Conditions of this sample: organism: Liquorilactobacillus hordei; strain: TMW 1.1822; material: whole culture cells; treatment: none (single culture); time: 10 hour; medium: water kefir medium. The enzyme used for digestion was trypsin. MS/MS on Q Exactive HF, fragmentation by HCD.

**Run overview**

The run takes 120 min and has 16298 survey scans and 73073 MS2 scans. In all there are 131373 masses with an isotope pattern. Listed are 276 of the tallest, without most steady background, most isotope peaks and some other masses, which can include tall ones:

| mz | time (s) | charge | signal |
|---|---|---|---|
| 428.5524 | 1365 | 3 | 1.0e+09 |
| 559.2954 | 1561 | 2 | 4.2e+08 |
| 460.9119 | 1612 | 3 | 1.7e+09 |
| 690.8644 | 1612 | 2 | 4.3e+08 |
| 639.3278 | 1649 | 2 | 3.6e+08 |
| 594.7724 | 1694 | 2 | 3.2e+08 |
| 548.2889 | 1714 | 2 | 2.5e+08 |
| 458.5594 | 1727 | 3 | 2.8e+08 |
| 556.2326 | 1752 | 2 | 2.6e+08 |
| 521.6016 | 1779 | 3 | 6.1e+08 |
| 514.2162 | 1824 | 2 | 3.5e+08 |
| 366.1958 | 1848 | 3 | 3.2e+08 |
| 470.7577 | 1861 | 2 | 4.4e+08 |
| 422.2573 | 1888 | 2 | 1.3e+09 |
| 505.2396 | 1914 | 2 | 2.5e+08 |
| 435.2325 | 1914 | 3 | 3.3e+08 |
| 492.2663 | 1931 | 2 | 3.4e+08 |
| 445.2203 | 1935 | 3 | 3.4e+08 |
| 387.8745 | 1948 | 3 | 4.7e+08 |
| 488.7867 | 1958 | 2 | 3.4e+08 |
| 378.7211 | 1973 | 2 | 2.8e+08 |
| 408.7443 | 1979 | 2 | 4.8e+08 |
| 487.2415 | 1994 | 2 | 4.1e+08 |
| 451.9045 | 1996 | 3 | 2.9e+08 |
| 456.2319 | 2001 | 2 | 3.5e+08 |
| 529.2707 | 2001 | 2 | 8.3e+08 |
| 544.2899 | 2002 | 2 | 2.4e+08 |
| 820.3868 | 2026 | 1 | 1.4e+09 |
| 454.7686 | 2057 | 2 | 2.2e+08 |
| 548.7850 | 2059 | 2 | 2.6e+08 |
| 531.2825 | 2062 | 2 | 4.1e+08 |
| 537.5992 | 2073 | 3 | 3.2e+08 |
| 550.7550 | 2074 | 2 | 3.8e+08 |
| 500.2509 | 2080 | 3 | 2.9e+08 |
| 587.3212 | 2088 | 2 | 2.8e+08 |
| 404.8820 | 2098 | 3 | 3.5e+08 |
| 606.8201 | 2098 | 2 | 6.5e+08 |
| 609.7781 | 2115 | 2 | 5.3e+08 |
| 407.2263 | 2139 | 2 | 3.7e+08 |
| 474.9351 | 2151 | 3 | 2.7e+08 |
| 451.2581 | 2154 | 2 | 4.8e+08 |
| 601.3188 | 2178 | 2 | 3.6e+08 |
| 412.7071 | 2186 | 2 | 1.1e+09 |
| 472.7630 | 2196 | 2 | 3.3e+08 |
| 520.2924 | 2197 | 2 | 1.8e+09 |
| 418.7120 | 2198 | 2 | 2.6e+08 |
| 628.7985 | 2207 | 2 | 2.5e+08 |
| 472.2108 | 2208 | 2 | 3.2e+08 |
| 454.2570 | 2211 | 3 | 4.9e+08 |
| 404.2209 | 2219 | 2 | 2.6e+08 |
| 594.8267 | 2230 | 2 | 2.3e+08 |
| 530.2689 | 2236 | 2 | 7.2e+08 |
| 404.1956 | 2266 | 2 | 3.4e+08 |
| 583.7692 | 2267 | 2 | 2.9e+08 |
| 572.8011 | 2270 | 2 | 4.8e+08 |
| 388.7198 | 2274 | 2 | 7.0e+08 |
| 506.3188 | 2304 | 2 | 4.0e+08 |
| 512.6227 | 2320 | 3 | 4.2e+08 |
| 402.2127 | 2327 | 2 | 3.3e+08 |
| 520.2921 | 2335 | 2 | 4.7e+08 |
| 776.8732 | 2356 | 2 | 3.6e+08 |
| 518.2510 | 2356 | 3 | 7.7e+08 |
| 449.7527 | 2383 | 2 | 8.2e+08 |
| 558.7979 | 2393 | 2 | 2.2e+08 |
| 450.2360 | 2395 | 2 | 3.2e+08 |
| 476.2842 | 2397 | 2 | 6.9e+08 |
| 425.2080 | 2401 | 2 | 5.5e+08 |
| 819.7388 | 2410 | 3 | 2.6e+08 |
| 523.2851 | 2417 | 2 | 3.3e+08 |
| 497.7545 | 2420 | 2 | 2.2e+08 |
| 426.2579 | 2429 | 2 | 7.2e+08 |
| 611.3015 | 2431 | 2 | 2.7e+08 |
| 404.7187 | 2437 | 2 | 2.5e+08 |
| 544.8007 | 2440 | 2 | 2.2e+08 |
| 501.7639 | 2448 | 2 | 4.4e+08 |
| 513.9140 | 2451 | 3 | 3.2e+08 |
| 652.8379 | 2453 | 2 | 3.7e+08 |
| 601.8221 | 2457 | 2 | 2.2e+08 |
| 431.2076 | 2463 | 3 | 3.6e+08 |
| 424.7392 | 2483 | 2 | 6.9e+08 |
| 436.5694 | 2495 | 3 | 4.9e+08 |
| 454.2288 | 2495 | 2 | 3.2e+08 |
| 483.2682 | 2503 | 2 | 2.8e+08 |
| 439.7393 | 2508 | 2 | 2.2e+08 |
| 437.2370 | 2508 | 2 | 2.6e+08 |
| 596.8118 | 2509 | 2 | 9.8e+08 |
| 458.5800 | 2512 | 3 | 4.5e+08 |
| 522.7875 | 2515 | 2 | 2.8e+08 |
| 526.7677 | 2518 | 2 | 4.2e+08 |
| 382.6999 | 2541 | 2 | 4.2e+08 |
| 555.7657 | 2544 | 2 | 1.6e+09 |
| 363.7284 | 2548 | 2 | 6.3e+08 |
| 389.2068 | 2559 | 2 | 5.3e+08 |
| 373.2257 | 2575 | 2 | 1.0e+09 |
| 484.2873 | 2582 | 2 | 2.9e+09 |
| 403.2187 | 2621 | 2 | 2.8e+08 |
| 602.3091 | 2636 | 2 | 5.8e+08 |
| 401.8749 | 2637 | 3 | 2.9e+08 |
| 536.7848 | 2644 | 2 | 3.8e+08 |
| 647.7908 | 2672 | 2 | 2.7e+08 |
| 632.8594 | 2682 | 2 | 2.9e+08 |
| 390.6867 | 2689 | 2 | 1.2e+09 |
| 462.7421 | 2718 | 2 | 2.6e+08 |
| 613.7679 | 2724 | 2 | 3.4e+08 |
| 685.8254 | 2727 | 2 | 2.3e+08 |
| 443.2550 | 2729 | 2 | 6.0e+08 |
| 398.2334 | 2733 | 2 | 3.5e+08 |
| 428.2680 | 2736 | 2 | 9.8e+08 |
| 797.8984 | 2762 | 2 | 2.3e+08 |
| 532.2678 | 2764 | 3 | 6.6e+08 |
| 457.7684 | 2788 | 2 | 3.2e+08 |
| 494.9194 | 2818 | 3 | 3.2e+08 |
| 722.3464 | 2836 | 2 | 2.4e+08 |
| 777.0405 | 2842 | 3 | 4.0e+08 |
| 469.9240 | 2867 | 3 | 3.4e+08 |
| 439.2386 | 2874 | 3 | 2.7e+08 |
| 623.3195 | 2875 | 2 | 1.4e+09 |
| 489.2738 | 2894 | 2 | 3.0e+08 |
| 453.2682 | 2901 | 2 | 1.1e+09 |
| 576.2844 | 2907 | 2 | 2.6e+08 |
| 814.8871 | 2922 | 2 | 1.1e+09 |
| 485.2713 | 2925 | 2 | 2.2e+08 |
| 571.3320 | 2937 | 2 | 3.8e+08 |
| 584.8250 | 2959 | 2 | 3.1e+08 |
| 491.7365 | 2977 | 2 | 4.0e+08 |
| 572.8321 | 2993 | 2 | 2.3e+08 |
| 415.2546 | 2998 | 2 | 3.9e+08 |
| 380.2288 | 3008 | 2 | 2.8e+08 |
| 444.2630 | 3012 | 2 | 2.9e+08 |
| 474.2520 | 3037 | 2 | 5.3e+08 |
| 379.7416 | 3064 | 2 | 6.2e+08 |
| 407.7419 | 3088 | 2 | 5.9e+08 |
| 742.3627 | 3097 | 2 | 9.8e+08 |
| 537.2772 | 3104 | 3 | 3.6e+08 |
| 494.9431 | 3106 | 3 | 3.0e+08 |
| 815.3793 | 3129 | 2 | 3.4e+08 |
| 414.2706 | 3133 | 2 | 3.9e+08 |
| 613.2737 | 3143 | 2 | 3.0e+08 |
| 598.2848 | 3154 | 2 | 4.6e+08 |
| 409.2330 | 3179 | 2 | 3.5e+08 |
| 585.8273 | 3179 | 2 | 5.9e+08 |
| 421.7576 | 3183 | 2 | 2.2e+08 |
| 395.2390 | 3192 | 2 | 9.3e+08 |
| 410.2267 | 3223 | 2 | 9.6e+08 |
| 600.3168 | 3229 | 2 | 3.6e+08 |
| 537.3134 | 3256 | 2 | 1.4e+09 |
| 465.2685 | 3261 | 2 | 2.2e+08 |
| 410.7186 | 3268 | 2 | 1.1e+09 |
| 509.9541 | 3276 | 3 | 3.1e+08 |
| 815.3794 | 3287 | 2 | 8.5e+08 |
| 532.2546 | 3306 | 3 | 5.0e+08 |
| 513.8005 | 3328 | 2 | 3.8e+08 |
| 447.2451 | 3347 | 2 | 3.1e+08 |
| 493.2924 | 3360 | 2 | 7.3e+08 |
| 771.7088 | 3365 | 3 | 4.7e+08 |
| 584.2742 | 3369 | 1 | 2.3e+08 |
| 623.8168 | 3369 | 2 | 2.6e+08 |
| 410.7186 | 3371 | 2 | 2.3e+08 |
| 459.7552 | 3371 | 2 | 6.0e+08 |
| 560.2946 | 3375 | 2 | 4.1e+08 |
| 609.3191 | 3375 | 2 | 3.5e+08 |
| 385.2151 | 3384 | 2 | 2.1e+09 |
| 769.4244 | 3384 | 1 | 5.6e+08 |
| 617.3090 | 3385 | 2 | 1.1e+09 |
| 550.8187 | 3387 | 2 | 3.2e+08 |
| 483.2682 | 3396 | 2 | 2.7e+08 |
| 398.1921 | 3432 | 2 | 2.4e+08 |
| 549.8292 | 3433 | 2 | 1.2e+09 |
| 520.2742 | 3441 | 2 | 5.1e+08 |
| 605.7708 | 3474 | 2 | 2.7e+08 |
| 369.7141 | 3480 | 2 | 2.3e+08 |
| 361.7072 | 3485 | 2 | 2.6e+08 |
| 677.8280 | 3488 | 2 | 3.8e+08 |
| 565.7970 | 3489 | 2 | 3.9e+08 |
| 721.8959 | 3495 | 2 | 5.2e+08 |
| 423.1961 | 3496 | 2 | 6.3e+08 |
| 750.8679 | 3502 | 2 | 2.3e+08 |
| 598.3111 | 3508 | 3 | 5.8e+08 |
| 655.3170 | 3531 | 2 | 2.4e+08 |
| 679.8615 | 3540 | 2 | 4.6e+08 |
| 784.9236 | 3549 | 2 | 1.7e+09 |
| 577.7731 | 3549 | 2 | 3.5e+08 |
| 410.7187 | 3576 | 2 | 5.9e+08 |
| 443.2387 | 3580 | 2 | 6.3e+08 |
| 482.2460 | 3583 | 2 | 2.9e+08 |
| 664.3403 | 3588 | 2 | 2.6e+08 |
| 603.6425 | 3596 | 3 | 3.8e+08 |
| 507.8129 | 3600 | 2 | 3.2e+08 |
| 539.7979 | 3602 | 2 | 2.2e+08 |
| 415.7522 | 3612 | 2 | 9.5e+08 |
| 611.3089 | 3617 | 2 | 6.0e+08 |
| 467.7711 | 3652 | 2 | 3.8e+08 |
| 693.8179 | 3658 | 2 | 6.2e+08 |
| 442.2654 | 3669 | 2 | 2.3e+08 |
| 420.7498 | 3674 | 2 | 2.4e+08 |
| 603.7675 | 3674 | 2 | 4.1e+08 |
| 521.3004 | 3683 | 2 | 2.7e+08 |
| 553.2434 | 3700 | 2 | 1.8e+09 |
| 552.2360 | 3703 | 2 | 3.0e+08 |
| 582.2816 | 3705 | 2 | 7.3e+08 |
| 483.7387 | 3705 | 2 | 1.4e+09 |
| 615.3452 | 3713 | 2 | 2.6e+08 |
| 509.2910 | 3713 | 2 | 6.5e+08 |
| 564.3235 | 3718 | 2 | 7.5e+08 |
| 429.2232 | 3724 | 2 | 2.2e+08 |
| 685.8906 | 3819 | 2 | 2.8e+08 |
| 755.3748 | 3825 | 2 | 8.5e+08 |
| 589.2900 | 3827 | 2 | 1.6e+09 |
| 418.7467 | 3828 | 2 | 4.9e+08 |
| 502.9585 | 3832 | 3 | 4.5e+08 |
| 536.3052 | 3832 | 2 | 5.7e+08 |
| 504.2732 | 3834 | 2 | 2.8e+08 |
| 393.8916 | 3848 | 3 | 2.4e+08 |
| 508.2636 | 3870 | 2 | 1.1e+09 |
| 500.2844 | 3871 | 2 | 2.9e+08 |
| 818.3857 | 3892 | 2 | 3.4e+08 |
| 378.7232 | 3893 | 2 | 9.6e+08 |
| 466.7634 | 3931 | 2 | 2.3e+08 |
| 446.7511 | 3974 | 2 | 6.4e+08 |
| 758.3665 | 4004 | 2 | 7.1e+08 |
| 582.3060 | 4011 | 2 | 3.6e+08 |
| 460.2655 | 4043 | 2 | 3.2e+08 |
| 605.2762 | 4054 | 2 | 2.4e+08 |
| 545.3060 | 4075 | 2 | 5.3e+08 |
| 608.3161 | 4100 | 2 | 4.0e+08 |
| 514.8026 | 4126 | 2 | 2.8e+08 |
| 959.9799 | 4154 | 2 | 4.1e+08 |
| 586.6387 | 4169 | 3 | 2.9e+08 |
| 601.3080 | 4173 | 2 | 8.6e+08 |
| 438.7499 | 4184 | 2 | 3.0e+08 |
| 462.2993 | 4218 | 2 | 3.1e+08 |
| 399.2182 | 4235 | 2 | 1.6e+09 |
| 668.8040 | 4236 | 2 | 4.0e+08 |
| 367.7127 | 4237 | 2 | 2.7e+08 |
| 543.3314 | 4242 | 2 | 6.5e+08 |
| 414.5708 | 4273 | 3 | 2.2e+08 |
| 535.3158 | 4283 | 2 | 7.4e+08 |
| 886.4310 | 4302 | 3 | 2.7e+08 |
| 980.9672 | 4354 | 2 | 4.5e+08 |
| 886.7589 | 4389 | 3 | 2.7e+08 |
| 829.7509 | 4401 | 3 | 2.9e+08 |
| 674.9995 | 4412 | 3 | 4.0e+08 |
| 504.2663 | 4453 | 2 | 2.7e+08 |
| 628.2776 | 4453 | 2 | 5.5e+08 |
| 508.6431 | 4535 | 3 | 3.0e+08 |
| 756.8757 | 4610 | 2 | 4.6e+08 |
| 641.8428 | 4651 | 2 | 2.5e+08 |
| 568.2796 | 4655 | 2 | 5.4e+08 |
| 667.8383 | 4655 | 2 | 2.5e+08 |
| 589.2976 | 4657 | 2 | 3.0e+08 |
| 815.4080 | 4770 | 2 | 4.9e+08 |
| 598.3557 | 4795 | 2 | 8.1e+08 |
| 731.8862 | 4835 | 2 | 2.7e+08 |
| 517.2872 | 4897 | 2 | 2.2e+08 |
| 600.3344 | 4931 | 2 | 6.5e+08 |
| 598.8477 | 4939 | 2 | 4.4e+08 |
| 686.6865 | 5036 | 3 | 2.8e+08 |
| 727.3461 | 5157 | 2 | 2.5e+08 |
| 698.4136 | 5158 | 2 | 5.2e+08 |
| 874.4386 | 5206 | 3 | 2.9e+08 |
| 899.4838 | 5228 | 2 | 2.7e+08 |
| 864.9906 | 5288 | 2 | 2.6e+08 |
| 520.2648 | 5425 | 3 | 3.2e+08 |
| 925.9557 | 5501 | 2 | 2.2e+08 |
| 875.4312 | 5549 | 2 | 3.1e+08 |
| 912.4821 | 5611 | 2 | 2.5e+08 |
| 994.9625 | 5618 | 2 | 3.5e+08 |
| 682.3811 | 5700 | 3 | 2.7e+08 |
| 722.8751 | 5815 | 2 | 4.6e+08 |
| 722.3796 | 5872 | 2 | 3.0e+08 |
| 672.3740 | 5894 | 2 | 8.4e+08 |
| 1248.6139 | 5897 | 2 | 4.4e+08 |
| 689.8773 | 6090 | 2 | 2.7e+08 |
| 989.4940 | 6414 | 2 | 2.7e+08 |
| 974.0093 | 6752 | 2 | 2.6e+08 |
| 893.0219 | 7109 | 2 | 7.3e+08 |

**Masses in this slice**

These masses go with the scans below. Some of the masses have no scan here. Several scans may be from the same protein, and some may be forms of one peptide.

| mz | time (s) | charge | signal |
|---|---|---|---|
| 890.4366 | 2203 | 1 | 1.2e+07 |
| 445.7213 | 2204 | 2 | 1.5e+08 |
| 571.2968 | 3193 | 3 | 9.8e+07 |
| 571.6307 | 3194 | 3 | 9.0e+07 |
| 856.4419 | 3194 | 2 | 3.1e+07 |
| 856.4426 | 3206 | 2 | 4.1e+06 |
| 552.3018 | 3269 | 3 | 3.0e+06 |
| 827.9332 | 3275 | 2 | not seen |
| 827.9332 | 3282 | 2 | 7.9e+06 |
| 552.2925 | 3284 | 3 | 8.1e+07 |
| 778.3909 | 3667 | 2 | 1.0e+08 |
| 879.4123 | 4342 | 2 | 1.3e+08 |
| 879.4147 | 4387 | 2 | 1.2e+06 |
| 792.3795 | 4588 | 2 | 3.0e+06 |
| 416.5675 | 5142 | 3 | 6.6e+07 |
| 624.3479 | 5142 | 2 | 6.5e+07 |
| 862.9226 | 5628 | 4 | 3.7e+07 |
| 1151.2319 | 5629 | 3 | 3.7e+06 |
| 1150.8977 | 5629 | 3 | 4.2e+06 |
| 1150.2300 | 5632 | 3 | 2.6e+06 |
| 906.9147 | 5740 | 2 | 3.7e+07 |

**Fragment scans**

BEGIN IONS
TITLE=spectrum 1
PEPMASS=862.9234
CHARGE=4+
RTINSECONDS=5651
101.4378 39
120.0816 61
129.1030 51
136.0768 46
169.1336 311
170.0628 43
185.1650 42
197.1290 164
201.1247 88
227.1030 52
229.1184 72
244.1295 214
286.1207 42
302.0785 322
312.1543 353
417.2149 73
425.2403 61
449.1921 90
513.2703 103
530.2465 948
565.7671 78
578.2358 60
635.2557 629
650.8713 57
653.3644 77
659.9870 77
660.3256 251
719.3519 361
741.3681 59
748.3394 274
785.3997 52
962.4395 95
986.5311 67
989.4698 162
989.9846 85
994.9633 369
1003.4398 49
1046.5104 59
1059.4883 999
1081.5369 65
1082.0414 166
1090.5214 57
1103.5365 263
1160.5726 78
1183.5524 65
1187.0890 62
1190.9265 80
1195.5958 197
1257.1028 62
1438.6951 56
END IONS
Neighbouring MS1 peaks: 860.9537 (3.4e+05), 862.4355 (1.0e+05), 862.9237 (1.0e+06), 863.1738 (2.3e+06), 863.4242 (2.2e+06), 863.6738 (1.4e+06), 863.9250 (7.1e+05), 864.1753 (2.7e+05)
Peaks accounted for: 449.1921 [y3], 578.2358 [y4], 635.2557 [y5], 748.3394 [y6], 962.4395 [y8], 1059.4883 [y9], 530.2465 [y9(2+)], 565.7671 [y10(2+)], 229.1184 [b2], 1103.5365 [b20(2+)], 1195.5958 [b22(2+)], 1438.6951 [y26-17(2+)], 1187.0890 [b22-17(2+)], 201.1247 [a2], 169.1336 [internal-PV-28], 197.1290 [internal-PV], 227.1030 [internal-PE], 244.1295 [internal-DK], 312.1543 [internal-PVD], 425.2403 [internal-PVDL], 513.2703 [internal-PETGK], 653.3644 [internal-PTLNLN], 120.0816 [Imm-F], 136.0768 [Imm-Y]
Peptide matches:
#1 LDPETGKPTLNLNDKGSYFDLAPVDLGENC(cam)R [fairly high]

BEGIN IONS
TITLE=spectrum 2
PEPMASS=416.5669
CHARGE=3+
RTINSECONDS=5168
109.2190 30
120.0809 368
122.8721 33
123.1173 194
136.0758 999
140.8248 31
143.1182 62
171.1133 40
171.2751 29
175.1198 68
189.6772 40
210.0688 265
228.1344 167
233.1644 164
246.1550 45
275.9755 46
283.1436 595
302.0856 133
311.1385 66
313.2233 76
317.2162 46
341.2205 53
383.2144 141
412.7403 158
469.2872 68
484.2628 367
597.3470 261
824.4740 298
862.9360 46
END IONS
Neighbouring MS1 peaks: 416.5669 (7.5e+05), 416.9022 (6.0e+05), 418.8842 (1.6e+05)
Peaks accounted for: 175.1198 [y1], 246.1550 [y2], 383.2144 [y3], 484.2628 [y4], 597.3470 [y5], 824.4740 [y8], 412.7403 [y8(2+)], 469.2872 [y9(2+)], 311.1385 [b2], 283.1436 [a2], 143.1182 [internal-LG-28], 171.1133 [internal-LG], 228.1344 [internal-LGG], 341.2205 [internal-LGGL], 120.0809 [Imm-F], 136.0758 [Imm-Y]
Peptide matches:
#1 YFLGGLLTHAR [high]

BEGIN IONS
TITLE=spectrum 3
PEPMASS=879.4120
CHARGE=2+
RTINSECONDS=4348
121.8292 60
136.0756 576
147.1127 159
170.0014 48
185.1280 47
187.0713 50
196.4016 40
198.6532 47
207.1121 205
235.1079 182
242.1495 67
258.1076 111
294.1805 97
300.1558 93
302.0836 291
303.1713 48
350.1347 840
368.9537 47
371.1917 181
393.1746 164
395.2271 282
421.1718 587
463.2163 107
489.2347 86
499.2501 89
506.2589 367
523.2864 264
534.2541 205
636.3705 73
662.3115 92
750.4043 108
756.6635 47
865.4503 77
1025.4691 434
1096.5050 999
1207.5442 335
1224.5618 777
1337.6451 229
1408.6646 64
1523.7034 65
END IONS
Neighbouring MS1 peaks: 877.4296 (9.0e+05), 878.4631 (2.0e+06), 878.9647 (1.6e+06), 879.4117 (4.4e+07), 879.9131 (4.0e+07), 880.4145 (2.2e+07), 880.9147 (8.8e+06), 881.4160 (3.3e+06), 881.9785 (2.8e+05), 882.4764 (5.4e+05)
Peaks accounted for: 147.1127 [y1], 294.1805 [y2], 395.2271 [y3], 523.2864 [y4], 636.3705 [y5], 750.4043 [y6], 1025.4691 [y8], 1096.5050 [y9], 1224.5618 [y10], 1337.6451 [y11], 1523.7034 [y13], 235.1079 [b2], 350.1347 [b3], 421.1718 [b4], 534.2541 [b5], 662.3115 [b6], 506.2589 [y4-17], 1207.5442 [y10-17], 207.1121 [a2], 393.1746 [a4], 185.1280 [internal-AL], 187.0713 [internal-AD], 242.1495 [internal-LQ], 258.1076 [internal-ADA], 300.1558 [internal-DAL], 371.1917 [internal-ADAL], 136.0756 [Imm-Y]
Peptide matches:
#1 YADALQAC(cam)DNIQTFK [high]

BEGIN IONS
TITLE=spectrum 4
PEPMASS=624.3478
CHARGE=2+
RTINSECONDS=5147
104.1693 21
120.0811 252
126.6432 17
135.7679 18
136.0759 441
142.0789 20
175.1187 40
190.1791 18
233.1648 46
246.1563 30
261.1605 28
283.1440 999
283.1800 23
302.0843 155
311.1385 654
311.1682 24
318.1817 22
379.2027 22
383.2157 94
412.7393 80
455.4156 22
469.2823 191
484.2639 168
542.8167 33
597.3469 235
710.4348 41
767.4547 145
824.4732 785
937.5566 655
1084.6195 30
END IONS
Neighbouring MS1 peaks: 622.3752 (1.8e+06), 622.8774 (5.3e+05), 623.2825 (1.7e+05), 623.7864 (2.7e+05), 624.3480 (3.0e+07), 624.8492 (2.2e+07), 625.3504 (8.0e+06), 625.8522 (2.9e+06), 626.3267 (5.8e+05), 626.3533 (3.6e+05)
The same neutral mass as scan 2, in a different charge state and at about the same time. Recurring here: that scan's y1, y2, y3, y4, y5, y8, y8(2+) and y9(2+).
Peaks accounted for: 175.1187 [y1], 246.1563 [y2], 383.2157 [y3], 484.2639 [y4], 597.3469 [y5], 710.4348 [y6], 767.4547 [y7], 824.4732 [y8], 412.7393 [y8(2+)], 937.5566 [y9], 469.2823 [y9(2+)], 1084.6195 [y10], 542.8167 [y10(2+)], 311.1385 [b2], 283.1440 [a2], 233.1648 [internal-FL-28], 261.1605 [internal-FL], 318.1817 [internal-FLG], 120.0811 [Imm-F], 136.0759 [Imm-Y]
Peptide matches:
#1 YFLGGLLTHAR [high]

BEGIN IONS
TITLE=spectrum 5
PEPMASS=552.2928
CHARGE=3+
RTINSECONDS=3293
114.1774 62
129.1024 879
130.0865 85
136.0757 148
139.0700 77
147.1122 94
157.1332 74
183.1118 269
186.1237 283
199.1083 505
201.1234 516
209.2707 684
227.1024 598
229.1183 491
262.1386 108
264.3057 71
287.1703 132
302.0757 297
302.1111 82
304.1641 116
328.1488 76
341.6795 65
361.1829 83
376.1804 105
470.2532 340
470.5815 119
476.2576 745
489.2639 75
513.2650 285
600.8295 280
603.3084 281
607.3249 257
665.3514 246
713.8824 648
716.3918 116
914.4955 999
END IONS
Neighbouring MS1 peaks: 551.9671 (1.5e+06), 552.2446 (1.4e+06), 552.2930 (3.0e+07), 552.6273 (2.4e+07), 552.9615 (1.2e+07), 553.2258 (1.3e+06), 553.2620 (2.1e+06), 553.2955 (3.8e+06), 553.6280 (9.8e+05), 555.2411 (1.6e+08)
Peaks accounted for: 147.1122 [y1], 262.1386 [y2], 376.1804 [y3], 489.2639 [y4], 603.3084 [y5], 716.3918 [y6], 914.4955 [y8], 600.8295 [y11(2+)], 665.3514 [y12(2+)], 713.8824 [y13(2+)], 476.2576 [y13(3+)], 229.1183 [b2], 129.1024 [y1-18], 130.0865 [y1-17], 201.1234 [a2], 287.1703 [internal-TGK], 328.1488 [internal-PET], 513.2650 [internal-PETGK]
Peptide matches:
#1 LDPETGKPTLNLNDK [high]

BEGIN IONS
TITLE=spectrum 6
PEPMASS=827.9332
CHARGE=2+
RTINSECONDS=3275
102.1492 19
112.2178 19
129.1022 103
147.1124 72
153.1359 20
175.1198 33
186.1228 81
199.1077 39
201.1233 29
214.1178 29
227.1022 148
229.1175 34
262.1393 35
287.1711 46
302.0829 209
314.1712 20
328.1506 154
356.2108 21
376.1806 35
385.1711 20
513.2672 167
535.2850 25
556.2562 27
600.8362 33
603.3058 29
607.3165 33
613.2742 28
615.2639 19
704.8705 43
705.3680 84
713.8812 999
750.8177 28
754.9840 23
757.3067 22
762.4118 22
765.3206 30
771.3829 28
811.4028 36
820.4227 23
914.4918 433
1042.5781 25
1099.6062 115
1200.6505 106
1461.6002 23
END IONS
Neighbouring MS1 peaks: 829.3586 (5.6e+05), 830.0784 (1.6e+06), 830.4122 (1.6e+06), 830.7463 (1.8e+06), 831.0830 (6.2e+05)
The same neutral mass as scan 5, at another charge and at about the same time. The peaks in common include that scan's b2, y1, y2, y3, y5, y8, y11(2+) and y13(2+).
Peaks accounted for: 147.1124 [y1], 262.1393 [y2], 376.1806 [y3], 603.3058 [y5], 914.4918 [y8], 1042.5781 [y9], 1099.6062 [y10], 1200.6505 [y11], 600.8362 [y11(2+)], 713.8812 [y13(2+)], 771.3829 [y14(2+)], 229.1175 [b2], 556.2562 [b5], 613.2742 [b6], 129.1022 [y1-18], 704.8705 [y13-18(2+)], 705.3680 [y13-17(2+)], 820.4227 [b8-18], 201.1233 [a2], 186.1228 [internal-GK], 199.1077 [internal-PT], 227.1022 [internal-PE], 287.1711 [internal-TGK], 328.1506 [internal-PET], 385.1711 [internal-PETG], 513.2672 [internal-PETGK]
Peptide matches:
#1 LDPETGKPTLNLNDK [high]

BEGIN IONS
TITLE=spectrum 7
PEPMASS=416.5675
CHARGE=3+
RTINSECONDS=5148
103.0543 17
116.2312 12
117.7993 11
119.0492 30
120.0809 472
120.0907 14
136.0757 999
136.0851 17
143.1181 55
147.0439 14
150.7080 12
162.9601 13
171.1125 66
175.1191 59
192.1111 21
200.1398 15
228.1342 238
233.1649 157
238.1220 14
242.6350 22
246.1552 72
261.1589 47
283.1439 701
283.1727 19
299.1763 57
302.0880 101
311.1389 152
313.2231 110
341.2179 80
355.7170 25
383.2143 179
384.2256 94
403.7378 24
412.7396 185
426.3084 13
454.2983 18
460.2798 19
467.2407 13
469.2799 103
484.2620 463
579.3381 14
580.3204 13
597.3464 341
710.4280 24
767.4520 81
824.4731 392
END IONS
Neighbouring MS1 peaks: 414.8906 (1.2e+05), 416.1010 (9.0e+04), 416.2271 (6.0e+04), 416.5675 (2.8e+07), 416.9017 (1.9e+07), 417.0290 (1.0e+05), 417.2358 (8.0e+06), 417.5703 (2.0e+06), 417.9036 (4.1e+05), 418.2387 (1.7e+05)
The same neutral mass as scan 4, in a different charge state and at about the same time. Recurring here: that scan's y3, y4, y5, y6, y7, y8, y8(2+) and y9(2+).
Peaks accounted for: 175.1191 [y1], 246.1552 [y2], 383.2143 [y3], 192.1111 [y3(2+)], 484.2620 [y4], 242.6350 [y4(2+)], 597.3464 [y5], 299.1763 [y5(2+)], 710.4280 [y6], 355.7170 [y6(2+)], 767.4520 [y7], 384.2256 [y7(2+)], 824.4731 [y8], 412.7396 [y8(2+)], 469.2799 [y9(2+)], 311.1389 [b2], 579.3381 [y5-18], 580.3204 [y5-17], 403.7378 [y8-18(2+)], 460.2798 [y9-18(2+)], 283.1439 [a2], 143.1181 [internal-LG-28], 171.1125 [internal-LG], 228.1342 [internal-LGG], 233.1649 [internal-FL-28], 261.1589 [internal-FL], 341.2179 [internal-LGGL], 120.0809 [Imm-F], 136.0757 [Imm-Y]
Peptide matches:
#1 YFLGGLLTHAR [high]

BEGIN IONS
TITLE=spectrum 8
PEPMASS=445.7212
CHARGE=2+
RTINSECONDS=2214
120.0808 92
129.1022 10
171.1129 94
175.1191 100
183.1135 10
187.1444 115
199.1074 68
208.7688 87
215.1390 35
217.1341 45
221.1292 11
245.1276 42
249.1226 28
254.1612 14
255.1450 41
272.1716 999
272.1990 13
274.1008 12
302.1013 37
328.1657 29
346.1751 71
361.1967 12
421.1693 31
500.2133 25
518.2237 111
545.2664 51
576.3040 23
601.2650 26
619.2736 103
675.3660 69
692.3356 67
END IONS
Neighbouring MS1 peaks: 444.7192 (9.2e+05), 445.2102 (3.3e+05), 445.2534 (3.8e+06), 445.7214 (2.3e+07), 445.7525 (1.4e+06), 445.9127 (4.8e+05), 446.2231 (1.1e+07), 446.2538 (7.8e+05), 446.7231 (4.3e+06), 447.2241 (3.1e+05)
Peaks accounted for: 175.1191 [y1], 272.1716 [y2], 545.2664 [y5], 692.3356 [y6], 199.1074 [b2], 346.1751 [b3], 619.2736 [b6], 254.1612 [y2-18], 255.1450 [y2-17], 328.1657 [b3-18], 601.2650 [b6-18], 171.1129 [a2], 217.1341 [internal-PF-28], 221.1292 [internal-FT-28], 245.1276 [internal-PF], 249.1226 [internal-FT], 274.1008 [internal-TGD], 421.1693 [internal-FTGD], 518.2237 [internal-PFTGD], 120.0808 [Imm-F]
Peptide matches:
#1 TPFTGDPR [high]

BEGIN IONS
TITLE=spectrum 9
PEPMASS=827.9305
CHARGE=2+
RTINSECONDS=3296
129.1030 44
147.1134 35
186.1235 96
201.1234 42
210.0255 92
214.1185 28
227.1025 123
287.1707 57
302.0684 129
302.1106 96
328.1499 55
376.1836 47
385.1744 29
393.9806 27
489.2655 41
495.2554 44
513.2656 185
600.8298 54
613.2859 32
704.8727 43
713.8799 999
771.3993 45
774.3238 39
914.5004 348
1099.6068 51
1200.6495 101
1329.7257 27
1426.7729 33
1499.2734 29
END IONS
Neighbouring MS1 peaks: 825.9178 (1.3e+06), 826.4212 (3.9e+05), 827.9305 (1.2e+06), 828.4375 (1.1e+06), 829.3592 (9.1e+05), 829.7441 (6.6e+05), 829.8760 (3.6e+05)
The same precursor as scan 6 and at about the same time. Shared peaks include scan 6's y1, y3, y8, y10, y11, y11(2+), y13(2+) and y14(2+).
Peaks accounted for: 147.1134 [y1], 376.1836 [y3], 489.2655 [y4], 914.5004 [y8], 1099.6068 [y10], 1200.6495 [y11], 600.8298 [y11(2+)], 1329.7257 [y12], 1426.7729 [y13], 713.8799 [y13(2+)], 771.3993 [y14(2+)], 613.2859 [b6], 129.1030 [y1-18], 704.8727 [y13-18(2+)], 201.1234 [a2], 186.1235 [internal-GK], 227.1025 [internal-PE], 287.1707 [internal-TGK], 328.1499 [internal-PET], 385.1744 [internal-PETG], 513.2656 [internal-PETGK]
Peptide matches:
#1 LDPETGKPTLNLNDK [fairly high]

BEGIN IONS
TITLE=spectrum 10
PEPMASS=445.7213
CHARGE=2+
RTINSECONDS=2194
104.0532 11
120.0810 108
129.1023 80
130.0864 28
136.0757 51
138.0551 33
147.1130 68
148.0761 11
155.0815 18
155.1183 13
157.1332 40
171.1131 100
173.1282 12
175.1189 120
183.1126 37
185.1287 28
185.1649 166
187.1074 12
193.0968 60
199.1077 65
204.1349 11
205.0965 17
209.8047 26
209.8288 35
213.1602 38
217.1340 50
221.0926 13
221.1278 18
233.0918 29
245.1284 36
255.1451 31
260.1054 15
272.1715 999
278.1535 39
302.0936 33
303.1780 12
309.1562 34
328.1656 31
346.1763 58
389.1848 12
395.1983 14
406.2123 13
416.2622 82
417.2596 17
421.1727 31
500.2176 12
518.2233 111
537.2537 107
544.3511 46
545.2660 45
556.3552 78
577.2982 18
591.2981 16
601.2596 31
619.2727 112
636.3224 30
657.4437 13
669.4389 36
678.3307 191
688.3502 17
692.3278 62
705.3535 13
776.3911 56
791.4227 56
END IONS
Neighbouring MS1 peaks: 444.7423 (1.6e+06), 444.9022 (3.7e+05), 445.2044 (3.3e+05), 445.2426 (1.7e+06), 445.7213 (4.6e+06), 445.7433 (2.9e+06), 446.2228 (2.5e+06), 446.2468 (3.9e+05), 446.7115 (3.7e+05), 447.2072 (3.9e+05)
Same precursor as scan 8 and at about the same time. Recurring here: that scan's b2, b3, b6, y1, y2 and y5.
Peaks accounted for: 175.1189 [y1], 272.1715 [y2], 545.2660 [y5], 395.1983 [y7(2+)], 199.1077 [b2], 346.1763 [b3], 619.2727 [b6], 255.1451 [y2-17], 328.1656 [b3-18], 601.2596 [b6-18], 171.1131 [a2], 217.1340 [internal-PF-28], 245.1284 [internal-PF], 421.1727 [internal-FTGD], 518.2233 [internal-PFTGD], 120.0810 [Imm-F]
Peptide matches:
#1 TPFTGDPR [high]

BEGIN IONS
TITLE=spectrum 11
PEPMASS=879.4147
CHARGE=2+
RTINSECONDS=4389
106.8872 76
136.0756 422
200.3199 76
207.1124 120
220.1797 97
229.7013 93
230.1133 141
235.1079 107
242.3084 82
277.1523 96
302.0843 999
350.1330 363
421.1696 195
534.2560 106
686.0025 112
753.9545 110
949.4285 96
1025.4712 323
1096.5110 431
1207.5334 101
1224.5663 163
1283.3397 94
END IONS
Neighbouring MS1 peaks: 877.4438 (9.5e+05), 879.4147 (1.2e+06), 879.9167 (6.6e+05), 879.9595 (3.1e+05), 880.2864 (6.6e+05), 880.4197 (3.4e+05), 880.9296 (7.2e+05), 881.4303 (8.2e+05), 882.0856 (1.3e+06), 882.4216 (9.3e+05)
The same precursor as scan 3. Recurring here: that scan's b2, b3, b4, b5, y8, y9 and y10.
Peaks accounted for: 1025.4712 [y8], 1096.5110 [y9], 1224.5663 [y10], 235.1079 [b2], 350.1330 [b3], 421.1696 [b4], 534.2560 [b5], 277.1523 [y2-17], 1207.5334 [y10-17], 207.1124 [a2], 230.1133 [internal-QT], 136.0756 [Imm-Y]
Peptide matches:
#1 YADALQAC(cam)DNIQTFK [fairly high]

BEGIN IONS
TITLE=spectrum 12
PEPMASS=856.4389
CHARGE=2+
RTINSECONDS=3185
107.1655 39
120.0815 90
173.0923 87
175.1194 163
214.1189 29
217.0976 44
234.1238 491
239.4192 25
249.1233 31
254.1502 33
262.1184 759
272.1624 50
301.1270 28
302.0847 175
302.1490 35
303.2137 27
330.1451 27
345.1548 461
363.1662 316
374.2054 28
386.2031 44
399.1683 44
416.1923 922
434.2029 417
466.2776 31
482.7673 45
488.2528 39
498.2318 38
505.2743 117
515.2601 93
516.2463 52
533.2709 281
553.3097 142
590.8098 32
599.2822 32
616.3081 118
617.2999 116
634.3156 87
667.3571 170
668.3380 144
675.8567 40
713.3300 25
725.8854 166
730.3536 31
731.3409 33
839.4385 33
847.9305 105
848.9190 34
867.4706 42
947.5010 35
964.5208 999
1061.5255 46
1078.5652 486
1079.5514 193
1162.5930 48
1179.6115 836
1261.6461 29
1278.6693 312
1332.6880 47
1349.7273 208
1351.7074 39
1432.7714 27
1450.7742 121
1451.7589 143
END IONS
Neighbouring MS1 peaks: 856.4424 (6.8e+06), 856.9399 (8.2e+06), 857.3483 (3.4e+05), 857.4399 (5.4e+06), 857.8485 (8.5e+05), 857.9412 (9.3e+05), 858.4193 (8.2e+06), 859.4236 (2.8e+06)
Peaks accounted for: 175.1194 [y1], 303.2137 [y2], 466.2776 [y3], 553.3097 [y4], 667.3571 [y5], 867.4706 [y7], 964.5208 [y8], 482.7673 [y8(2+)], 1078.5652 [y9], 1179.6115 [y10], 1278.6693 [y11], 1349.7273 [y12], 1450.7742 [y13], 725.8854 [y13(2+)], 262.1184 [b2], 363.1662 [b3], 434.2029 [b4], 533.2709 [b5], 634.3156 [b6], 947.5010 [y8-17], 1162.5930 [y10-17], 1261.6461 [y11-17], 1332.6880 [y12-17], 345.1548 [b3-18], 416.1923 [b4-18], 515.2601 [b5-18], 516.2463 [b5-17], 616.3081 [b6-18], 730.3536 [b7-18], 731.3409 [b7-17], 234.1238 [a2], 505.2743 [a5], 847.9305 [precursor-17(2+)], 173.0923 [internal-TA], 214.1189 [internal-VN], 249.1233 [internal-FT], 254.1502 [internal-TAV-18], 272.1624 [internal-TAV], 386.2031 [internal-AVTN], 120.0815 [Imm-F]
Peptide matches:
#1 NFTAVTNPTVNSYKR [high]

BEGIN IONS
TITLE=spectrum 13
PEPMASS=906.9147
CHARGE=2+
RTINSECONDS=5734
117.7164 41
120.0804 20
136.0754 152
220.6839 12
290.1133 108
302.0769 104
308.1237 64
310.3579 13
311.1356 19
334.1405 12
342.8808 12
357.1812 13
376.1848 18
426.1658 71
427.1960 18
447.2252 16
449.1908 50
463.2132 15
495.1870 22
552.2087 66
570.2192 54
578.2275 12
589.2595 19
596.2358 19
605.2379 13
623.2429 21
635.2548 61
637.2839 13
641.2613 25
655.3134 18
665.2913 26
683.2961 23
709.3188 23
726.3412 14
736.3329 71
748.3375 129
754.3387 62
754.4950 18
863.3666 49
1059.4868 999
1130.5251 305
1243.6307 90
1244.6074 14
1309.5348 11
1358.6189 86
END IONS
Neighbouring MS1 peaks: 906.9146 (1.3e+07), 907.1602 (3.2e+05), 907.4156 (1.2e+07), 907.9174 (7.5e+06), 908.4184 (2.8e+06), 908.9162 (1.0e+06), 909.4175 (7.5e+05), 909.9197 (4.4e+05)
Against scan 1, this peptide measures about 1635.85 Da lighter. Recurring here: scan 1's y3, y4, y5, y6 and y9.
Peaks accounted for: 449.1908 [y3], 578.2275 [y4], 635.2548 [y5], 748.3375 [y6], 863.3666 [y7], 1059.4868 [y9], 1130.5251 [y10], 1358.6189 [y12], 308.1237 [b3], 570.2192 [b5], 683.2961 [b6], 754.3387 [b7], 290.1133 [b3-18], 552.2087 [b5-18], 665.2913 [b6-18], 736.3329 [b7-18], 726.3412 [a7], 311.1356 [internal-YF], 376.1848 [internal-FDL], 426.1658 [internal-YFD], 447.2252 [internal-FDLA], 120.0804 [Imm-F], 136.0754 [Imm-Y]
Peptide matches:
#1 GSYFDLAPVDLGENC(cam)R [high]

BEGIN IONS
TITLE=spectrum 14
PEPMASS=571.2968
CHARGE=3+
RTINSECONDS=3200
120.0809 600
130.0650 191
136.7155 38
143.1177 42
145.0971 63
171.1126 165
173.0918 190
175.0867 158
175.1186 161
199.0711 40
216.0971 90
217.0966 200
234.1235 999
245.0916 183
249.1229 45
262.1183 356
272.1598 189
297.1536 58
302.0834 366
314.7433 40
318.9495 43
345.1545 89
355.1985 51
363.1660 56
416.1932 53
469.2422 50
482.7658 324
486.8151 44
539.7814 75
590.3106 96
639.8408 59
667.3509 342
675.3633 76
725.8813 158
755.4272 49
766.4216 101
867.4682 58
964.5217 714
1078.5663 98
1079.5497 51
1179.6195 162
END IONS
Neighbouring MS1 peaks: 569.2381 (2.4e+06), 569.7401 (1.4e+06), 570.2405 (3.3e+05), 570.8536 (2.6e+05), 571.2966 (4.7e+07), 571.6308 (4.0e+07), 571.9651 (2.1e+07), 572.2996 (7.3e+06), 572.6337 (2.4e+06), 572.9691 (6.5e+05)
The same neutral mass as scan 12, in a different charge state and at about the same time. Recurring here: scan 12's y1, y5, y7, y8, y8(2+), y9, y10 and y13(2+).
Peaks accounted for: 175.1186 [y1], 667.3509 [y5], 766.4216 [y6], 867.4682 [y7], 964.5217 [y8], 482.7658 [y8(2+)], 1078.5663 [y9], 539.7814 [y9(2+)], 1179.6195 [y10], 590.3106 [y10(2+)], 639.8408 [y11(2+)], 675.3633 [y12(2+)], 725.8813 [y13(2+)], 262.1183 [b2], 363.1660 [b3], 245.0916 [b2-17], 345.1545 [b3-18], 416.1932 [b4-18], 234.1235 [a2], 143.1177 [internal-AV-28], 145.0971 [internal-TA-28], 171.1126 [internal-AV], 173.0918 [internal-TA], 216.0971 [internal-TN], 249.1229 [internal-FT], 272.1598 [internal-TAV], 120.0809 [Imm-F]
Peptide matches:
#1 NFTAVTNPTVNSYKR [high]

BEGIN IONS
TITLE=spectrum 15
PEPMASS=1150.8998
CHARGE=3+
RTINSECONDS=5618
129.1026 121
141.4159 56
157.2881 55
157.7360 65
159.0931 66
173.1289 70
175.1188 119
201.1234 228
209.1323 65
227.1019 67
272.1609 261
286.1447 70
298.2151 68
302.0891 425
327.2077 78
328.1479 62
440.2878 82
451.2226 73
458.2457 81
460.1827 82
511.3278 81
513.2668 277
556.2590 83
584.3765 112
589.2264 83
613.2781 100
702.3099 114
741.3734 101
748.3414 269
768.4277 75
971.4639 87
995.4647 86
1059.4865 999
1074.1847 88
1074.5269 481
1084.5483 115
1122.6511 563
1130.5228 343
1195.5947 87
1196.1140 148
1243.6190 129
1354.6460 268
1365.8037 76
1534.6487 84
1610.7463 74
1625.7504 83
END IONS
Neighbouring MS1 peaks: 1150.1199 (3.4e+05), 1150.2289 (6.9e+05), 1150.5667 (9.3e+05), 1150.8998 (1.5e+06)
Peaks accounted for: 175.1188 [y1], 748.3414 [y6], 1059.4865 [y9], 1130.5228 [y10], 1243.6190 [y11], 1354.6460 [y24(2+)], 1074.1847 [y29(3+)], 556.2590 [b5], 613.2781 [b6], 741.3734 [b7], 1195.5947 [b22(2+)], 201.1234 [a2], 328.1479 [internal-PET], 440.2878 [internal-KPTL], 513.2668 [internal-PETGK], 1074.5269 [y29(3+) M+1]
Peptide matches:
#1 LDPETGKPTLNLNDKGSYFDLAPVDLGENC(cam)R as its M+2 isotope [fairly high]

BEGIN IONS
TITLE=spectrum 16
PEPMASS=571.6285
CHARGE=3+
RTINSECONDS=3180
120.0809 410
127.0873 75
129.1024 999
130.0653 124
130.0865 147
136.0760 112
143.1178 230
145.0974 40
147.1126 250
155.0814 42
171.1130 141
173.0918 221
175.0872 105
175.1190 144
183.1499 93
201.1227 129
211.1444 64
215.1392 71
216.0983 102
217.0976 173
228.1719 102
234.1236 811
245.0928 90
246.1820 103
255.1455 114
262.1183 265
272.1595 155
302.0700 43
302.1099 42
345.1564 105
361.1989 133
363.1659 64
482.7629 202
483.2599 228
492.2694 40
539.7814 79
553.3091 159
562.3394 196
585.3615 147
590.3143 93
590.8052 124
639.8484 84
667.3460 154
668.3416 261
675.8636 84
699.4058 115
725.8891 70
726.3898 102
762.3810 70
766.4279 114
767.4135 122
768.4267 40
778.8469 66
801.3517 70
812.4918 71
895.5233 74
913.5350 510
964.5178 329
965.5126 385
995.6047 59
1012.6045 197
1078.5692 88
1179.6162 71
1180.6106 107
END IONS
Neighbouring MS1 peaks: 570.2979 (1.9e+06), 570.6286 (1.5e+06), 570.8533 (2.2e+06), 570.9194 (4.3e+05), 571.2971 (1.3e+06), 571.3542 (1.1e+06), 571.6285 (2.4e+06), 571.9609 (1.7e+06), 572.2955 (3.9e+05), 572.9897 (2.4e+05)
Peaks accounted for: 175.1190 [y1], 553.3091 [y4], 667.3460 [y5], 766.4279 [y6], 964.5178 [y8], 482.7629 [y8(2+)], 1078.5692 [y9], 539.7814 [y9(2+)], 1179.6162 [y10], 590.3143 [y10(2+)], 639.8484 [y11(2+)], 725.8891 [y13(2+)], 262.1183 [b2], 363.1659 [b3], 245.0928 [b2-17], 345.1564 [b3-18], 234.1236 [a2], 272.1595 [internal-TAV], 120.0809 [Imm-F], 136.0760 [Imm-Y], 483.2599 [y8(2+) M+1], 726.3898 [y13(2+) M+1], 965.5126 [y8 M+1], 1180.6106 [y10 M+1]
Peptide matches:
#1 NFTAVTNPTVNSYKR as its M+1 isotope [high]

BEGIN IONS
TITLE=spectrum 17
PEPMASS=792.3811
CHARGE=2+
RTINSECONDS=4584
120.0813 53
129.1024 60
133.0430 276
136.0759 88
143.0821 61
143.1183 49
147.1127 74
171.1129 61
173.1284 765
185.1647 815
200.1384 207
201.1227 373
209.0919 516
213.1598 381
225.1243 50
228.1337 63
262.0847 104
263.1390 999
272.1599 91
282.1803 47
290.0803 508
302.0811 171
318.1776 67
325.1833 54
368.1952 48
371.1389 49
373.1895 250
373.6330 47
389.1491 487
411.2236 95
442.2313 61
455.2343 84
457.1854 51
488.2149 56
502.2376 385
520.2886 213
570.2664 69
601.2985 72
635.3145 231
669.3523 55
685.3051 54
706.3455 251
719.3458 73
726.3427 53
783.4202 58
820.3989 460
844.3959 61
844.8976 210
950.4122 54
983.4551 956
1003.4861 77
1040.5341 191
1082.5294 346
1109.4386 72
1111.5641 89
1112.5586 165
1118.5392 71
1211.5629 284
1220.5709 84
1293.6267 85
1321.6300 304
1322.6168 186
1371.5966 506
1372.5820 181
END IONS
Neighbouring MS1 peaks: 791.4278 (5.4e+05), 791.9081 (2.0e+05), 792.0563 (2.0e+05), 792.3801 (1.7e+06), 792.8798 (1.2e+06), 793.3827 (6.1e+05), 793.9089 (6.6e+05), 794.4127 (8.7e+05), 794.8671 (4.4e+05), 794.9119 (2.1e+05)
Peaks accounted for: 263.1390 [y2], 520.2886 [y4], 635.3145 [y5], 706.3455 [y6], 820.3989 [y7], 983.4551 [y8], 1082.5294 [y9], 1211.5629 [y10], 1371.5966 [y11], 213.1598 [b2], 373.1895 [b3], 502.2376 [b4], 601.2985 [b5], 1220.5709 [b10], 1321.6300 [b11], 185.1647 [a2], 1293.6267 [a11], 262.0847 [internal-C(cam)E-28], 290.0803 [internal-C(cam)E], 371.1389 [internal-C(cam)EV-18], 389.1491 [internal-C(cam)EV], 120.0813 [Imm-F], 133.0430 [Imm-C(cam)], 136.0759 [Imm-Y]
Peptide matches:
#1 VIC(cam)EVYNADRTPF [high]

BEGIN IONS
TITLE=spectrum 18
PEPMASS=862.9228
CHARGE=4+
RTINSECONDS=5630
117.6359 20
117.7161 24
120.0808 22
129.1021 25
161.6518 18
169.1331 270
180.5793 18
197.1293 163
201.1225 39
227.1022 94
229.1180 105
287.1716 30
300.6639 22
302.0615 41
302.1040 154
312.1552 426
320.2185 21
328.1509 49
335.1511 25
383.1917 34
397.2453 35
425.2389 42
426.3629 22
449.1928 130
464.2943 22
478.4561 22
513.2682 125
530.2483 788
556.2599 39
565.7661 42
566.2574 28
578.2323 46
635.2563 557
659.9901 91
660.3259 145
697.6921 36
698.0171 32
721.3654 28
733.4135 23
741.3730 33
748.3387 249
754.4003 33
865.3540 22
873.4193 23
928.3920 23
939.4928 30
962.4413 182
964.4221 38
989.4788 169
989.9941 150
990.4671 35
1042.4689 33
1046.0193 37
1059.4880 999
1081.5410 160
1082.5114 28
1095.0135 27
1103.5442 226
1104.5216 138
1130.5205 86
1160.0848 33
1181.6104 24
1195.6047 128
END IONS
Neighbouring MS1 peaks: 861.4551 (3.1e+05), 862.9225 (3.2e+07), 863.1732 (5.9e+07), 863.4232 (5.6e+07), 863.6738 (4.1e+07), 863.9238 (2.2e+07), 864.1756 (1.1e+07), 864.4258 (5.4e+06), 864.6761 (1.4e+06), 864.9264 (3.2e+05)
Same precursor as scan 1 and at about the same time. Shared peaks include that scan's y3, y4, y5, y6, y8, y9, y9(2+) and y10(2+).
Peaks accounted for: 335.1511 [y2], 449.1928 [y3], 578.2323 [y4], 635.2563 [y5], 748.3387 [y6], 962.4413 [y8], 1059.4880 [y9], 530.2483 [y9(2+)], 1130.5205 [y10], 565.7661 [y10(2+)], 229.1180 [b2], 556.2599 [b5], 741.3730 [b7], 939.4928 [b9], 1046.0193 [b19(2+)], 697.6921 [b19(3+)], 1103.5442 [b20(2+)], 1160.0848 [b21(2+)], 1195.6047 [b22(2+)], 1042.4689 [y9-17], 1095.0135 [b20-17(2+)], 201.1225 [a2], 169.1331 [internal-PV-28], 197.1293 [internal-PV], 227.1022 [internal-PE], 287.1716 [internal-TGK], 312.1552 [internal-PVD], 328.1509 [internal-PET], 383.1917 [internal-APVD], 425.2389 [internal-PVDL], 513.2682 [internal-PETGK], 120.0808 [Imm-F]
Peptide matches:
#1 LDPETGKPTLNLNDKGSYFDLAPVDLGENC(cam)R [fairly high]

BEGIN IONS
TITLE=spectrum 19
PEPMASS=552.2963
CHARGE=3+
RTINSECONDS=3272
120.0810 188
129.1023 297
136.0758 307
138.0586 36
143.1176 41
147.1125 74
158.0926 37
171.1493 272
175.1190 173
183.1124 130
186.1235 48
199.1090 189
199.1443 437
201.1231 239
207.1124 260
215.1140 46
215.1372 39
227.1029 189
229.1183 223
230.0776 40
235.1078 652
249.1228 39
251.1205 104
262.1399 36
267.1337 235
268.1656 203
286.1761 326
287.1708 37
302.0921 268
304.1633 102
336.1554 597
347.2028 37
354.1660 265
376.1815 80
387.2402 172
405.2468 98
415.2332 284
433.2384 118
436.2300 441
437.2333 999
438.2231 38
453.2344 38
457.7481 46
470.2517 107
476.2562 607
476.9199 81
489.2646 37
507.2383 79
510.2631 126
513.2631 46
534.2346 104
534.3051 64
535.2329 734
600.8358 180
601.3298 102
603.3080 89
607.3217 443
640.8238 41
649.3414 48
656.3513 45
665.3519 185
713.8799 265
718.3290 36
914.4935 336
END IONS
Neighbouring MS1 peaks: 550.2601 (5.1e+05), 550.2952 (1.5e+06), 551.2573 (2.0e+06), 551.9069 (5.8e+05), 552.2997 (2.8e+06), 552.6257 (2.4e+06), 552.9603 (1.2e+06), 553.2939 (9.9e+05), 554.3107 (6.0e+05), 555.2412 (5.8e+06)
Same precursor as scan 5 and at about the same time. The peaks in common include that scan's y3, y4, y5, y8, y11(2+), y12(2+), y13(2+) and y13(3+).
Peaks accounted for: 147.1125 [y1], 262.1399 [y2], 376.1815 [y3], 489.2646 [y4], 603.3080 [y5], 914.4935 [y8], 457.7481 [y8(2+)], 600.8358 [y11(2+)], 665.3519 [y12(2+)], 713.8799 [y13(2+)], 476.2562 [y13(3+)], 229.1183 [b2], 129.1023 [y1-18], 656.3513 [y12-18(2+)], 201.1231 [a2]
Peptide matches:
#1 LDPETGKPTLNLNDK [fairly high]

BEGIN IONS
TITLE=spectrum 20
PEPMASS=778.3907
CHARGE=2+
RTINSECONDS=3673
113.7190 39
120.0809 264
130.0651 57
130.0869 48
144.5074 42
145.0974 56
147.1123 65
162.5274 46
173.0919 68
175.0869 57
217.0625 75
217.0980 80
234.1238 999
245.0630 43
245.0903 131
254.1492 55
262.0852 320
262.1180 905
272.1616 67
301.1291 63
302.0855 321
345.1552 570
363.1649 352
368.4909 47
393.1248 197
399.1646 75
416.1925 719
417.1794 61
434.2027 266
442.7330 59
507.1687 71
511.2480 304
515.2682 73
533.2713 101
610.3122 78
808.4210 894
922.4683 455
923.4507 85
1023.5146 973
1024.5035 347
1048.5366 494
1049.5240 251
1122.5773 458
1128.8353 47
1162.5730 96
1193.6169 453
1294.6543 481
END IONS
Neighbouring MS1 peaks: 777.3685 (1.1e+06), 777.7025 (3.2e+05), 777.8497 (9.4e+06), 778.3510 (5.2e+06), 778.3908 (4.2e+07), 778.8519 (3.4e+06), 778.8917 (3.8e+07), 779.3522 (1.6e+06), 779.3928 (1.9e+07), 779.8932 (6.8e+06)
Compared with scan 12, the neutral mass is about 156.10 Da lighter. Recurring here: that scan's b2, b3, b4 and b5. Shifted by that mass: scan 12's y2 to 147.1123 (y1 here), y5 to 511.2480 (y4 here), y8 to 808.4210 (y7 here), y9 to 922.4683 (y8 here), y10 to 1023.5146 (y9 here).
Peaks accounted for: 147.1123 [y1], 511.2480 [y4], 610.3122 [y5], 808.4210 [y7], 922.4683 [y8], 1023.5146 [y9], 1122.5773 [y10], 1193.6169 [y11], 1294.6543 [y12], 262.1180 [b2], 363.1649 [b3], 434.2027 [b4], 533.2713 [b5], 130.0869 [y1-17], 245.0903 [b2-17], 345.1552 [b3-18], 416.1925 [b4-18], 417.1794 [b4-17], 515.2682 [b5-18], 234.1238 [a2], 145.0974 [internal-TA-28], 173.0919 [internal-TA], 254.1492 [internal-TAV-18], 272.1616 [internal-TAV], 120.0809 [Imm-F]
Peptide matches:
#1 NFTAVTNPTVNSYK [high]

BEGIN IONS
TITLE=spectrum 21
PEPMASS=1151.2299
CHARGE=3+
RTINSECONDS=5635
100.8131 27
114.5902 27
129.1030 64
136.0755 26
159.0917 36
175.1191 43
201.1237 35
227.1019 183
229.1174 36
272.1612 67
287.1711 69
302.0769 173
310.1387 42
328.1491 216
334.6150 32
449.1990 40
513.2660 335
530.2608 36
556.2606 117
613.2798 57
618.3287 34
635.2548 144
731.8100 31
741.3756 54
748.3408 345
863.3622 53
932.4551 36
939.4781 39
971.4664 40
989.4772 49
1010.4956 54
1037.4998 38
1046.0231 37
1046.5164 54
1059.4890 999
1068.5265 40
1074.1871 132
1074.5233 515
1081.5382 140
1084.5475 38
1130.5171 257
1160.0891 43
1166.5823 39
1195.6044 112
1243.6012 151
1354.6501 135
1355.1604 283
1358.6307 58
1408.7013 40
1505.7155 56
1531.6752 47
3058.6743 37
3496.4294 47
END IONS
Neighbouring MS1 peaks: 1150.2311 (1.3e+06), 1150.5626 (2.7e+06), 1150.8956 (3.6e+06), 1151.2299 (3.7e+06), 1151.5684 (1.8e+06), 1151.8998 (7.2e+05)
Peaks accounted for: 175.1191 [y1], 449.1990 [y3], 635.2548 [y5], 748.3408 [y6], 863.3622 [y7], 1059.4890 [y9], 1130.5171 [y10], 1243.6012 [y11], 1358.6307 [y12], 1505.7155 [y13], 1354.6501 [y24(2+)], 1074.1871 [y29(3+)], 229.1174 [b2], 556.2606 [b5], 613.2798 [b6], 741.3756 [b7], 939.4781 [b9], 1166.5823 [b11], 1046.0231 [b19(2+)], 1160.0891 [b21(2+)], 1195.6044 [b22(2+)], 1037.4998 [b19-17(2+)], 201.1237 [a2], 227.1019 [internal-PE], 287.1711 [internal-TGK], 310.1387 [internal-PET-18], 328.1491 [internal-PET], 513.2660 [internal-PETGK], 136.0755 [Imm-Y], 1046.5164 [b19(2+) M+1], 1074.5233 [y29(3+) M+1], 1355.1604 [y24(2+) M+1]
Peptide matches:
#1 LDPETGKPTLNLNDKGSYFDLAPVDLGENC(cam)R as its M+3 isotope [high]

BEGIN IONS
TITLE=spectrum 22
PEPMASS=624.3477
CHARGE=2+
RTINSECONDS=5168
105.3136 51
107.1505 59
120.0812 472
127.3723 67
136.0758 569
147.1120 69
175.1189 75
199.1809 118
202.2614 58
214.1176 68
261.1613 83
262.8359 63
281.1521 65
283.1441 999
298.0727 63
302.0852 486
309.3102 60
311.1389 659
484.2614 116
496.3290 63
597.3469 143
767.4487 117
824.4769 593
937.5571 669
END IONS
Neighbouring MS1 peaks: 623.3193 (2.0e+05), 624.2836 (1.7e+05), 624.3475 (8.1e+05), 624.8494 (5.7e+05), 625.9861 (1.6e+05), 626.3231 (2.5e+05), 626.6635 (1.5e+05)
The same neutral mass as scan 7, at another charge and at about the same time. Shared peaks include that scan's b2, y1, y4, y5, y7 and y8.
Peaks accounted for: 175.1189 [y1], 484.2614 [y4], 597.3469 [y5], 767.4487 [y7], 824.4769 [y8], 937.5571 [y9], 311.1389 [b2], 283.1441 [a2], 261.1613 [internal-FL], 120.0812 [Imm-F], 136.0758 [Imm-Y]
Peptide matches:
#1 YFLGGLLTHAR [high]

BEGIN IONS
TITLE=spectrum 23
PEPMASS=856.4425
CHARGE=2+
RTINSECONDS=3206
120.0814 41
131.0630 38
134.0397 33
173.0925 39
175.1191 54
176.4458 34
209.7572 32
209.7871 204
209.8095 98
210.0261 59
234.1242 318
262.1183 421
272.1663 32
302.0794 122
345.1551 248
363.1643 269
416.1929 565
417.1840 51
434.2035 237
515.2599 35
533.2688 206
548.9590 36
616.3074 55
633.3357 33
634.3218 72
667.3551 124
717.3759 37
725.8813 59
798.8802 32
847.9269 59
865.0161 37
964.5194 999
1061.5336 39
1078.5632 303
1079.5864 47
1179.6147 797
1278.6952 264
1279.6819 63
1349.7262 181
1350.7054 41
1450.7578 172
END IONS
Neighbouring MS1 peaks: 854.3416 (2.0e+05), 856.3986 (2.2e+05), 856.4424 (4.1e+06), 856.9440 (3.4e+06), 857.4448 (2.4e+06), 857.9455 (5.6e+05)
Same neutral mass as scan 14, in a different charge state and at about the same time. The peaks in common include scan 14's b2, b3, y1, y5, y8, y9, y10 and y13(2+).
Peaks accounted for: 175.1191 [y1], 667.3551 [y5], 964.5194 [y8], 1078.5632 [y9], 1179.6147 [y10], 1278.6952 [y11], 1349.7262 [y12], 1450.7578 [y13], 725.8813 [y13(2+)], 262.1183 [b2], 363.1643 [b3], 434.2035 [b4], 533.2688 [b5], 634.3218 [b6], 1061.5336 [y9-17], 717.3759 [y13-17(2+)], 345.1551 [b3-18], 416.1929 [b4-18], 417.1840 [b4-17], 515.2599 [b5-18], 616.3074 [b6-18], 234.1242 [a2], 847.9269 [precursor-17(2+)], 173.0925 [internal-TA], 120.0814 [Imm-F]
Peptide matches:
#1 NFTAVTNPTVNSYKR [high]

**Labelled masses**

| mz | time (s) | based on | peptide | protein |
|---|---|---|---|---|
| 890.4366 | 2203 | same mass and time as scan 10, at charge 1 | TPFTGDPR | Glutamine synthetase (A0A3Q8CEV0) |
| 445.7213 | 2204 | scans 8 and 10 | TPFTGDPR | Glutamine synthetase (A0A3Q8CEV0) |
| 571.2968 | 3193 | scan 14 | NFTAVTNPTVNSYKR | Glutamine synthetase (A0A3Q8CEV0) |
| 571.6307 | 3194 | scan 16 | NFTAVTNPTVNSYKR as its M+1 isotope | Glutamine synthetase (A0A3Q8CEV0) |
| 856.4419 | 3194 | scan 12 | NFTAVTNPTVNSYKR | Glutamine synthetase (A0A3Q8CEV0) |
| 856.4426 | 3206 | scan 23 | NFTAVTNPTVNSYKR | Glutamine synthetase (A0A3Q8CEV0) |
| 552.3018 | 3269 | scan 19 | LDPETGKPTLNLNDK | Glutamine synthetase (A0A3Q8CEV0) |
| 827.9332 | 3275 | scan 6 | LDPETGKPTLNLNDK | Glutamine synthetase (A0A3Q8CEV0) |
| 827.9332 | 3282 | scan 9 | LDPETGKPTLNLNDK | Glutamine synthetase (A0A3Q8CEV0) |
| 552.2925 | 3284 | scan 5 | LDPETGKPTLNLNDK | Glutamine synthetase (A0A3Q8CEV0) |
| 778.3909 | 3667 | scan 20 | NFTAVTNPTVNSYK | Glutamine synthetase (A0A3Q8CEV0) |
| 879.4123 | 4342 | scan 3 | YADALQAC(cam)DNIQTFK | Glutamine synthetase (A0A3Q8CEV0) |
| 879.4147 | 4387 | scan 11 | YADALQAC(cam)DNIQTFK | Glutamine synthetase (A0A3Q8CEV0) |
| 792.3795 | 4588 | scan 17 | VIC(cam)EVYNADRTPF | Glutamine synthetase (A0A3Q8CEV0) |
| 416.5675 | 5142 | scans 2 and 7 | YFLGGLLTHAR | Glutamine synthetase (A0A3Q8CEV0) |
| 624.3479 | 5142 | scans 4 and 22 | YFLGGLLTHAR | Glutamine synthetase (A0A3Q8CEV0) |
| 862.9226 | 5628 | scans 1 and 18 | LDPETGKPTLNLNDKGSYFDLAPVDLGENC(cam)R | Glutamine synthetase (A0A3Q8CEV0) |
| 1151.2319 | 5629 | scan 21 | LDPETGKPTLNLNDKGSYFDLAPVDLGENC(cam)R as its M+3 isotope | Glutamine synthetase (A0A3Q8CEV0) |
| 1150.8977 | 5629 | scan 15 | LDPETGKPTLNLNDKGSYFDLAPVDLGENC(cam)R as its M+2 isotope | Glutamine synthetase (A0A3Q8CEV0) |
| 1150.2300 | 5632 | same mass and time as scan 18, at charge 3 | LDPETGKPTLNLNDKGSYFDLAPVDLGENC(cam)R | Glutamine synthetase (A0A3Q8CEV0) |
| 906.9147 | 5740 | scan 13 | GSYFDLAPVDLGENC(cam)R | Glutamine synthetase (A0A3Q8CEV0) |

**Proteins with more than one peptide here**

- Scans 1, 2, 3, 4, 5, 6, 7, 8, 9, 10, 11, 12, 13, 14, 15, 16, 17, 18, 19, 20, 21, 22 and 23: 9 peptides of Glutamine synthetase (BSQ49_07685, A0A3Q8CEV0, Liquorilactobacillus hordei). These scans cover residues 94-111, 142-172, 204-218 and 276-301 of its 447 residues.